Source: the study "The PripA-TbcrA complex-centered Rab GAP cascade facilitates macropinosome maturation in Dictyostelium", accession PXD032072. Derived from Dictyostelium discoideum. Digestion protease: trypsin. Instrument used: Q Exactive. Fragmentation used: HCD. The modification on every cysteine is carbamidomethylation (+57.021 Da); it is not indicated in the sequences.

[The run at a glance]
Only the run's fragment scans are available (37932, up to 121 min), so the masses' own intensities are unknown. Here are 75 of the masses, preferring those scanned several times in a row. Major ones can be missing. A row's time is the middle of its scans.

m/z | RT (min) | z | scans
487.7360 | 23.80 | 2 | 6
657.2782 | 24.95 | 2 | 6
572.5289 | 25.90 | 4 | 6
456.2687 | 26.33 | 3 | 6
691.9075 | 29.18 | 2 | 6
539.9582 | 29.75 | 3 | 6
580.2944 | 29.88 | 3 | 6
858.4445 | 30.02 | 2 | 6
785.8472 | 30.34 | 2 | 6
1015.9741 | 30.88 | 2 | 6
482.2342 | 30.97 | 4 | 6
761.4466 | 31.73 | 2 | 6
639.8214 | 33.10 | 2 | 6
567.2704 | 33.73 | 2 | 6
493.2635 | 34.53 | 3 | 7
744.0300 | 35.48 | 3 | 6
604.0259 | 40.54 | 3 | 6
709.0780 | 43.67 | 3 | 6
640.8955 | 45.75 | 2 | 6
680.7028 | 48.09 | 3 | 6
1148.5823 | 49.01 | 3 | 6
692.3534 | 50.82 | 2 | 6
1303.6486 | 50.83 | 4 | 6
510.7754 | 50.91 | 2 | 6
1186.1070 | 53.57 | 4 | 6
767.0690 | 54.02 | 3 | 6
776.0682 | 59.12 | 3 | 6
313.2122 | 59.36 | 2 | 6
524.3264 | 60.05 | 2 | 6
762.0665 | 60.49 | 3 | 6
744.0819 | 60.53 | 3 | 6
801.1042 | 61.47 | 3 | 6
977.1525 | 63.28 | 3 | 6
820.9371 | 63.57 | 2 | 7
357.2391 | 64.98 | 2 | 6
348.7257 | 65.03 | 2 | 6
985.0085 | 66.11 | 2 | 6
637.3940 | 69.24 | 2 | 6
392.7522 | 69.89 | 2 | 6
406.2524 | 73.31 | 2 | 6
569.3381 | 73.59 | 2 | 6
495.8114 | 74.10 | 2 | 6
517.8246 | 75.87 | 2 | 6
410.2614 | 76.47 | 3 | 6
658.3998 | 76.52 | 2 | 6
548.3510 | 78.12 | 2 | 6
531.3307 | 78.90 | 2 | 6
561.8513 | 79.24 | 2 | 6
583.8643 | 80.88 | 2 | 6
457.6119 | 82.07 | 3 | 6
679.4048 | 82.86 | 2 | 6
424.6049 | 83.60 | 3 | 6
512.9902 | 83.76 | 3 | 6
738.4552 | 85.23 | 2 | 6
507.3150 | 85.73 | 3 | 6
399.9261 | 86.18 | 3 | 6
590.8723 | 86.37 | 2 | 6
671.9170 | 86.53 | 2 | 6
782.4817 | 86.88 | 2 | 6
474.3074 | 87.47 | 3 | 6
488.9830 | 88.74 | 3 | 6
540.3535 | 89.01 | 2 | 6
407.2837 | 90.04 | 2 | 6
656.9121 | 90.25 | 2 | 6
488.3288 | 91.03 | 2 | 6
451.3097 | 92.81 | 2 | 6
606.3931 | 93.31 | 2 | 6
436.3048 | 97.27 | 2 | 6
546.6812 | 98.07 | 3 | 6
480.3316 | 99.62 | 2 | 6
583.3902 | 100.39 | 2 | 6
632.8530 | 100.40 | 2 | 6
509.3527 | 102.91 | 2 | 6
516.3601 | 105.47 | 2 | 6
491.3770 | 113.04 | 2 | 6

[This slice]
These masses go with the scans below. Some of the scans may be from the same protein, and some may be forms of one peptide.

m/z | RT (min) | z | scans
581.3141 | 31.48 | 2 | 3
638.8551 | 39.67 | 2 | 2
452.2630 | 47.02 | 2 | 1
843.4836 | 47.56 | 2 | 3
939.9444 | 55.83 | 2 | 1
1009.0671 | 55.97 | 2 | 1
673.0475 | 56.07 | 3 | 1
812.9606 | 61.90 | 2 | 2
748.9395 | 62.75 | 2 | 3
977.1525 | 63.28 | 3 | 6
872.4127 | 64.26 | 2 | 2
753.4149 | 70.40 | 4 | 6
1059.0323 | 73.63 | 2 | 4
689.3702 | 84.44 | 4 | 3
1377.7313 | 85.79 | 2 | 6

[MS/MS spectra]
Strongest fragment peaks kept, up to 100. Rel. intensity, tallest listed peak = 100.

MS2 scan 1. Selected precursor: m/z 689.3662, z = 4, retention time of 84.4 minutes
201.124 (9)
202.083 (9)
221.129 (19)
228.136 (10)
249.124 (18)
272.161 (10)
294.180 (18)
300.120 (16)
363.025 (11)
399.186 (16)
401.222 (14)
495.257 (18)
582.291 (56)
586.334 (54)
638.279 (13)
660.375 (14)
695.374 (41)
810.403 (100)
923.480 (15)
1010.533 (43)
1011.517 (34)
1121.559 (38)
Sequence: GITFIVQALEENSTLQSIDLSSNFK
P(correct): 90%
Other possibilities: nothing close
What each peak is:
int SI: 201.124
int NS: 202.083
int TF-CO: 221.129
int VQ: 228.136
int TF: 249.124
b3: 272.161
y2: 294.180
b4-H2O: 401.222
y4: 495.257
y5: 582.291
y6: 695.374
y7: 810.403
y8: 923.480
y10-NH3: 1121.559

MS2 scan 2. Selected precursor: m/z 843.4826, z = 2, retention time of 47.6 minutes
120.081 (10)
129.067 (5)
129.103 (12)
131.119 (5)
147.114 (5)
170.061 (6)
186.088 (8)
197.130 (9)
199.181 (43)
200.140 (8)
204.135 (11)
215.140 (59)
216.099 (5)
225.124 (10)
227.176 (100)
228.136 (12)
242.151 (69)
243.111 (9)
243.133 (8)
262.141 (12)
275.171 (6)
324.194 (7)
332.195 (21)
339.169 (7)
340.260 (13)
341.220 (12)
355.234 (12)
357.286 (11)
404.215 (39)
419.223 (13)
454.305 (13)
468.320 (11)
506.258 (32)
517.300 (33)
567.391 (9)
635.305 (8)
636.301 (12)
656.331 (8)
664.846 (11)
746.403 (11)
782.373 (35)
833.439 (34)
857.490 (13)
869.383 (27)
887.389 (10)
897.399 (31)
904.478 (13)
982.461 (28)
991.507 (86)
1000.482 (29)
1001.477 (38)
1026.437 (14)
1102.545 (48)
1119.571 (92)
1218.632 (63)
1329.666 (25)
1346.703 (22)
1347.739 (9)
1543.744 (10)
Sequence: LLLQVQSASTQIAADK
P(correct): 99%
Other possibilities: nothing close
What each peak is:
y1-H2O: 129.103
y1: 147.114
a2: 199.181
int QV-CO: 200.140
int QS: 216.099
b2: 227.176
int QV: 228.136
int LQ: 242.151
y2: 262.141
b3: 340.260
int LQV: 341.220
int LLQ: 355.234
y4: 404.215
int LLQV: 454.305
b4: 468.320
y5: 517.300
b5: 567.391
y13-H2O²⁺: 664.846
y7: 746.403
y8: 833.439
y9: 904.478
y10: 991.507
y11-NH3: 1102.545
y11: 1119.571
y12: 1218.632
y13-NH3: 1329.666
y13: 1346.703

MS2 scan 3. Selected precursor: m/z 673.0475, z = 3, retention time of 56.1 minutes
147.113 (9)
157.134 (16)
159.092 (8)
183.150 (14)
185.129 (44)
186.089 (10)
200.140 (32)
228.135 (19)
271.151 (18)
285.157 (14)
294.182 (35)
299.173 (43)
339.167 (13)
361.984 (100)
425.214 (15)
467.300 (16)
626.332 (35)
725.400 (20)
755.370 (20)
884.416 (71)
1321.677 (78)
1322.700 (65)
Sequence: LANLGVKPIGAVEEANFFK
P(correct): 99%
Other possibilities: nothing close
What each peak is:
y1: 147.113
a2: 157.134
b2: 185.129
int AN: 186.089
int NL-CO: 200.140
int NL: 228.135
int NLG: 285.157
y2: 294.182
b3: 299.173
y5: 626.332
y13²⁺: 725.400
y6: 755.370
y7: 884.416
y12: 1321.677

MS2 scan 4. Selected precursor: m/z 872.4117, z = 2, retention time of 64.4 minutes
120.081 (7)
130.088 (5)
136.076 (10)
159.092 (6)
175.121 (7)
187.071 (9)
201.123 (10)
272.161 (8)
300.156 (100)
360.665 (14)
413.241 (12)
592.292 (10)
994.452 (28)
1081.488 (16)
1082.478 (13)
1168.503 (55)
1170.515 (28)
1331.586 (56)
Sequence: ADILYSSTWDCWVK
P(correct): 99%
Other possibilities: nothing close
What each peak is:
y1-NH3: 130.088
immonium Y: 136.076
immonium W: 159.092
b2: 187.071
a3: 272.161
b3: 300.156
b4: 413.241
y4: 592.292
y7: 994.452
y8: 1081.488
y9: 1168.503
y10: 1331.586

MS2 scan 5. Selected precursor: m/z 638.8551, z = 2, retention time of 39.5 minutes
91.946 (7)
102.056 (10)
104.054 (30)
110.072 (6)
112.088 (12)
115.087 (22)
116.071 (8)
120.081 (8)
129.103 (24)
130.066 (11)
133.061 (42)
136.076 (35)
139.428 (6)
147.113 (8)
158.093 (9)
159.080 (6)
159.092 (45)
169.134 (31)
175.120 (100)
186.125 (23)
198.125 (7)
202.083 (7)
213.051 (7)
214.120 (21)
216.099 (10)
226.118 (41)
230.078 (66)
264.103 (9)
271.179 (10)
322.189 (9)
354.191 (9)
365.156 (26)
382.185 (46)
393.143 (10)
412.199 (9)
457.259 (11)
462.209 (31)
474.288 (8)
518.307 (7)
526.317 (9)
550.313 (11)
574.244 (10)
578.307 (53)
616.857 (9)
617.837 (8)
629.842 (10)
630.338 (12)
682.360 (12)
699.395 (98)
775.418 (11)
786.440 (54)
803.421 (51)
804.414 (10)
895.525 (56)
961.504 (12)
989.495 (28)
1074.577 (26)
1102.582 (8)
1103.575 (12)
Sequence: (pyro)-QNRPVPQWIR
P(correct): 99%
Other possibilities: nothing close
What each peak is:
immonium R-NH3: 112.088
y1-NH3: 158.093
immonium W: 159.092
y1: 175.120
int PQ-CO: 198.125
int PQ: 226.118
y2-NH3: 271.179
a3: 354.191
b3-NH3: 365.156
b3: 382.185
int PQW: 412.199
y3-NH3: 457.259
b4-NH3: 462.209
y3: 474.288
y8²⁺: 526.317
a5: 550.313
b5: 578.307
prec-H2O²⁺: 629.842
prec-NH3²⁺: 630.338
y5-NH3: 682.360
y5: 699.395
b7: 803.421
y7: 895.525
a8: 961.504
b8: 989.495
b9: 1102.582

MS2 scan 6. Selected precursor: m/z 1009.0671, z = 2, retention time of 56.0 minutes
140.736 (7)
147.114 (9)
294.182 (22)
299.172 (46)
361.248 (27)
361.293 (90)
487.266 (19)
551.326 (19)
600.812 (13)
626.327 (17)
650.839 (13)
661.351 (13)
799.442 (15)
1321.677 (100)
The same neutral mass as scan 3, in a different charge state and at about the same time. Recurring here: scan 3's b3, y1, y2, y5 and y12.
Sequence: LANLGVKPIGAVEEANFFK
P(correct): 90%
Other possibilities: nothing close
What each peak is:
y1: 147.114
y2: 294.182
b3: 299.172
b6-NH3: 551.326
y5: 626.327
y12²⁺: 661.351
y12: 1321.677

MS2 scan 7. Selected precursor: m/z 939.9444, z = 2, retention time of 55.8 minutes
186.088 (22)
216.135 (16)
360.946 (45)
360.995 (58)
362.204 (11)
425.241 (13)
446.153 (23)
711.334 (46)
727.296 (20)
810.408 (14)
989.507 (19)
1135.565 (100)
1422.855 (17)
Sequence: NANTDDIPDLVSFDSKQ
P(correct): 90%
Other possibilities: nothing close
What each peak is:
b2: 186.088
int SK: 216.135
y3: 362.204
int PDLV: 425.241
int NTDD: 446.153
y6: 711.334
b7-NH3: 727.296
y7: 810.408
y10: 1135.565

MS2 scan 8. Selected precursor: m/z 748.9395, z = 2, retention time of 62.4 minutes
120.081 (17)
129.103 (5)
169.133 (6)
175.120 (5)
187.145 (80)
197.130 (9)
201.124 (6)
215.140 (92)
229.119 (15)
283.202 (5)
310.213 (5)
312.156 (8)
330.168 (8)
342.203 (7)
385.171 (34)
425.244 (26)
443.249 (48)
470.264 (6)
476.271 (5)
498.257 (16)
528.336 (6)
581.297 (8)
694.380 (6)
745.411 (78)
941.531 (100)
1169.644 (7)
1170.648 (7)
Sequence: TLIDIPVPTADITK
P(correct): 90%
Other possibilities: nothing close
What each peak is:
y1-H2O: 129.103
a2: 187.145
b2-H2O: 197.130
int ID-CO: 201.124
b2: 215.140
int ID: 229.119
b3-H2O: 310.213
int DIT-H2O: 312.156
int DIT: 330.168
int LID: 342.203
int PTAD: 385.171
b4-H2O: 425.244
b4: 443.249
y4: 476.271
int PTADI: 498.257
int PVPTAD: 581.297
y7: 745.411
y9: 941.531
y11: 1169.644
y11 isotope: 1170.648

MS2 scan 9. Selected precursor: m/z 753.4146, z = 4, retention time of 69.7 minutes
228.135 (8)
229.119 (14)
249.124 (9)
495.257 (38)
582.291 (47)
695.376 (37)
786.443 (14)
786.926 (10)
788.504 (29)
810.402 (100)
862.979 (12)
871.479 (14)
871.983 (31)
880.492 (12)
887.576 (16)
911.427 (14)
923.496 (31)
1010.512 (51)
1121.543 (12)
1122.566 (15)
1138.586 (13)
Compared with scan 1, the neutral mass is about 256.19 Da heavier. Shared peaks include that scan's y4, y5, y6, y7 and y8.
Sequence: KKGITFIVQALEENSTLQSIDLSSNFK
P(correct): 90%
Other possibilities: nothing close
What each peak is:
int VQ: 228.135
int ID: 229.119
int TF: 249.124
y4: 495.257
y5: 582.291
y6: 695.376
b14²⁺: 786.443
b7: 788.504
y7: 810.402
b16-H2O²⁺: 871.479
b16-NH3²⁺: 871.983
b16²⁺: 880.492
b8: 887.576
y8: 923.496
y9: 1010.512
y10-NH3: 1121.543
y10: 1138.586

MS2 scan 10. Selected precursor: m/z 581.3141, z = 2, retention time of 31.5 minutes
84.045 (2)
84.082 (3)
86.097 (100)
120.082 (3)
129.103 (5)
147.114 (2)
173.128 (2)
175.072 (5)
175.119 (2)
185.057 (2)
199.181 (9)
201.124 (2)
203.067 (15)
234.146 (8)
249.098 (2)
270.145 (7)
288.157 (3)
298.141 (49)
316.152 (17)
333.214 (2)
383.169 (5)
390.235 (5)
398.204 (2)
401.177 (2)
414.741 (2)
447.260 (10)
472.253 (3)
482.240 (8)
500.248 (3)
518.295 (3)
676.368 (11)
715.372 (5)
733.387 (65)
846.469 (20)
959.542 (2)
Sequence: DSLIGGTAGGVSK
P(correct): 99%
Other possibilities: nothing close
What each peak is:
immonium K-NH3: 84.082
immonium L/I: 86.097
y1-H2O: 129.103
y1: 147.114
int SL-CO: 173.128
a2: 175.072
b2-H2O: 185.057
int SL: 201.124
b2: 203.067
y2: 234.146
a3: 288.157
b3-H2O: 298.141
b3: 316.152
y3: 333.214
y4: 390.235
y5: 447.260
y6: 518.295
y8: 676.368
b8: 715.372
y9: 733.387
y10: 846.469
y11: 959.542

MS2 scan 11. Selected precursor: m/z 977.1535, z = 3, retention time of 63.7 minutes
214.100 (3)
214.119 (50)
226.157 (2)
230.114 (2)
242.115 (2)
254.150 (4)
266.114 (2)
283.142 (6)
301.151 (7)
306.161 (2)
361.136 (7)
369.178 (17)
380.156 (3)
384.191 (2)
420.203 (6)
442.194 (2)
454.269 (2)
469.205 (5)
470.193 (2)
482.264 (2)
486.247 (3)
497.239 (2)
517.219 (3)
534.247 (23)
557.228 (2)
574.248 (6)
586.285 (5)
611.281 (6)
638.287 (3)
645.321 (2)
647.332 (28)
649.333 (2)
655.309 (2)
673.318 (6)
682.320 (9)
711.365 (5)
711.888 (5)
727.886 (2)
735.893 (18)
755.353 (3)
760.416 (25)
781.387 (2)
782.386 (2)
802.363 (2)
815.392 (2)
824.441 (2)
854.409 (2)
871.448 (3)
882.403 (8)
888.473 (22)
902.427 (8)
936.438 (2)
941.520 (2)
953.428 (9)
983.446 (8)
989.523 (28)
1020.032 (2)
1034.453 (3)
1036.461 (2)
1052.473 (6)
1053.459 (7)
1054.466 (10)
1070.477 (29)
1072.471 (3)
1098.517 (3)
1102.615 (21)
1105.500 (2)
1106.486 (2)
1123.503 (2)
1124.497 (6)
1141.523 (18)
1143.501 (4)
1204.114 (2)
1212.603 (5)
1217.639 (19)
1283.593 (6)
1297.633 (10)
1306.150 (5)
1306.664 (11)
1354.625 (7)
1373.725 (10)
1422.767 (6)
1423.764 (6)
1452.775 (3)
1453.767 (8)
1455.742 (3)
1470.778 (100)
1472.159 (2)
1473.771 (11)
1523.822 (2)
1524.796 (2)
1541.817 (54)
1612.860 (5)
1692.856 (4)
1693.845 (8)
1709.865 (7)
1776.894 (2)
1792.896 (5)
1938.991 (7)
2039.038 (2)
Sequence: no confident match

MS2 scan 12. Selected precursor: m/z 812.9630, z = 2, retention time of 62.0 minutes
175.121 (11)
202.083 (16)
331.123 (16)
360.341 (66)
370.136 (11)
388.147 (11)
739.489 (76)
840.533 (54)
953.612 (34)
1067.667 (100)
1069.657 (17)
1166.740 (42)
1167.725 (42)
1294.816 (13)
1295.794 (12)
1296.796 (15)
Sequence: NSEGAVNLTPVLAALR
P(correct): 99%
Other possibilities: nothing close
What each peak is:
y1: 175.121
b2: 202.083
b3: 331.123
b4-H2O: 370.136
b4: 388.147
y7: 739.489
y8: 840.533
y9: 953.612
y10: 1067.667
y11: 1166.740

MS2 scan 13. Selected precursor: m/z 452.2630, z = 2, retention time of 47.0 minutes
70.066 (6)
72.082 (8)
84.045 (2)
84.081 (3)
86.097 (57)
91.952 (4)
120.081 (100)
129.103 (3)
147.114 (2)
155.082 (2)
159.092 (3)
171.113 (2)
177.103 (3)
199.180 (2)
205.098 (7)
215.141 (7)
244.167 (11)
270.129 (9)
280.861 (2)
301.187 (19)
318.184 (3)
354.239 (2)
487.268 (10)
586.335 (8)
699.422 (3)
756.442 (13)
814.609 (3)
Sequence: FGIVWGPK
P(correct): 99%
Other possibilities: nothing close
What each peak is:
immonium P: 70.066
immonium V: 72.082
immonium K-NH3: 84.081
immonium L/I: 86.097
immonium F: 120.081
y1-H2O: 129.103
y1: 147.114
int GP: 155.082
immonium W: 159.092
int GI: 171.113
a2: 177.103
b2: 205.098
y2: 244.167
y3: 301.187
b3: 318.184
y4: 487.268
y5: 586.335
y6: 699.422
y7: 756.442

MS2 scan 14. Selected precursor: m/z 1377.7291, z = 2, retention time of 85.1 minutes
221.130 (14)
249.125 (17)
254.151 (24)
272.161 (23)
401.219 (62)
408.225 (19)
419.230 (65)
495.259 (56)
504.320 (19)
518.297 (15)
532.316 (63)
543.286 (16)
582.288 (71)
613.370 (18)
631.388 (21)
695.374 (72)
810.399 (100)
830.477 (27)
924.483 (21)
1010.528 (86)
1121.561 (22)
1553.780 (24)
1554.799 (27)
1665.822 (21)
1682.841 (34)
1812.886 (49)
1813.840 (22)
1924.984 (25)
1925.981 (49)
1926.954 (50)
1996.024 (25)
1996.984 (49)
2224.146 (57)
The same neutral mass as scan 1, at another charge. The peaks in common include scan 1's b3, y4, y5, y6 and y7.
Sequence: GITFIVQALEENSTLQSIDLSSNFK
P(correct): 99%
Other possibilities: nothing close
What each peak is:
int TF-CO: 221.130
int TF: 249.125
b3-H2O: 254.151
b3: 272.161
b4-H2O: 401.219
y3: 408.225
b4: 419.230
y4: 495.259
a5: 504.320
b5: 532.316
y5: 582.288
b6-H2O: 613.370
b6: 631.388
y6: 695.374
y7: 810.399
b8: 830.477
y9: 1010.528
y10-NH3: 1121.561
y14: 1553.780
y15-NH3: 1665.822
y15: 1682.841
y17: 1924.984
y17 isotope: 1925.981
y18: 1996.024

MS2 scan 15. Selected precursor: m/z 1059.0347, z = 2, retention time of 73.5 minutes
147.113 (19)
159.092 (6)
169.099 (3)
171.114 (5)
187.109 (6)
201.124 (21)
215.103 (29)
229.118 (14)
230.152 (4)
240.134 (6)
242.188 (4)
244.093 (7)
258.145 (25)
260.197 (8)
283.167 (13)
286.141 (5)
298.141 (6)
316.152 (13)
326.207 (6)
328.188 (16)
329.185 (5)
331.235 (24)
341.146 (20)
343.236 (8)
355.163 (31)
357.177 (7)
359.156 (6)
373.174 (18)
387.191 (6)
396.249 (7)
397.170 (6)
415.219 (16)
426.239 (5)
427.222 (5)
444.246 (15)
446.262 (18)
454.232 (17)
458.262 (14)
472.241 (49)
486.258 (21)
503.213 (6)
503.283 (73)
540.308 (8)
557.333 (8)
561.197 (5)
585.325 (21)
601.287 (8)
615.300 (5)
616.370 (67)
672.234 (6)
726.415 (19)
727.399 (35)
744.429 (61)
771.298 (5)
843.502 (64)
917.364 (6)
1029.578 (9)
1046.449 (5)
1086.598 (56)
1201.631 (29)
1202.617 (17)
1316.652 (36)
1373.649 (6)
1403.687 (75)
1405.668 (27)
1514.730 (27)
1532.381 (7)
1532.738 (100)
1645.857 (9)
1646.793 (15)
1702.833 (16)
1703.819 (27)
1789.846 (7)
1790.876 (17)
Sequence: VDLSGIESDDGWVQLGDALK
P(correct): 99%
Other possibilities: nothing close
What each peak is:
y1: 147.113
immonium W: 159.092
int GI: 171.114
a2: 187.109
int LS: 201.124
b2: 215.103
int DL: 229.118
int LSG-H2O: 240.134
y2-H2O: 242.188
int GDA: 244.093
int LSG: 258.145
y2: 260.197
int LGD: 286.141
int DLS-H2O: 298.141
int DLS: 316.152
b3: 328.188
y3: 331.235
int LGDA: 357.177
int DLSG: 373.174
int SGIE: 387.191
b4: 415.219
a5: 444.246
y4: 446.262
b5-H2O: 454.232
b5: 472.241
y5-NH3: 486.258
y5: 503.283
a6: 557.333
b6: 585.325
y6: 616.370
y7-H2O: 726.415
y7-NH3: 727.399
y7: 744.429
y8: 843.502
y9: 1029.578
y10: 1086.598
y11: 1201.631
y12: 1316.652
y13: 1403.687
y14-H2O: 1514.730
y14: 1532.738
y16: 1702.833

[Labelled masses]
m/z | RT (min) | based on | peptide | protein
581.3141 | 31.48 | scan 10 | DSLIGGTAGGVSK | ancA
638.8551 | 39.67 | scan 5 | (pyro)-QNRPVPQWIR | rpl39
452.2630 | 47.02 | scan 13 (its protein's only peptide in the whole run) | FGIVWGPK | DDB_G0283573 (rests on one peptide)
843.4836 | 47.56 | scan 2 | LLLQVQSASTQIAADK | ancA
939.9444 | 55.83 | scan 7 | NANTDDIPDLVSFDSKQ | nacB
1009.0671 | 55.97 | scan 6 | LANLGVKPIGAVEEANFFK | nacB
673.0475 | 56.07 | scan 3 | LANLGVKPIGAVEEANFFK | nacB
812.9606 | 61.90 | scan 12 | NSEGAVNLTPVLAALR | Leucine-rich repeat-containing protein (Q54B43)
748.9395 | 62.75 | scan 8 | TLIDIPVPTADITK | Leucine-rich repeat-containing protein (Q54B43)
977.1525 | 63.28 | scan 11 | unknown | -
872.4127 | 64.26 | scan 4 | ADILYSSTWDCWVK | ancA
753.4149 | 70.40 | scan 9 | KKGITFIVQALEENSTLQSIDLSSNFK | Leucine-rich repeat-containing protein (Q54B43)
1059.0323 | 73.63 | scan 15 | VDLSGIESDDGWVQLGDALK | Leucine-rich repeat-containing protein (Q54B43)
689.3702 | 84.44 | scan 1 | GITFIVQALEENSTLQSIDLSSNFK | Leucine-rich repeat-containing protein (Q54B43)
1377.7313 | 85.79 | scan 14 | GITFIVQALEENSTLQSIDLSSNFK | Leucine-rich repeat-containing protein (Q54B43)

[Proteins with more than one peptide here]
- Scans 1, 8, 9, 12, 14 and 15: 5 peptides of Leucine-rich repeat-containing protein (DDB_G0293920, Q54B43). These scans cover residues 193-208, 243-262, 491-517 and 626-639 of its 861 residues.
- Scans 2, 4 and 10: 3 peptides of Mitochondrial substrate carrier family protein ancA (ancA, O97470). These scans cover residues 15-27, 38-53 and 249-262 of its 309 residues.
- Scans 3, 6 and 7: 2 peptides of Nascent polypeptide-associated complex subunit beta (nacB, Q54TR8). These scans cover residues 47-65 and 126-142 of its 142 residues.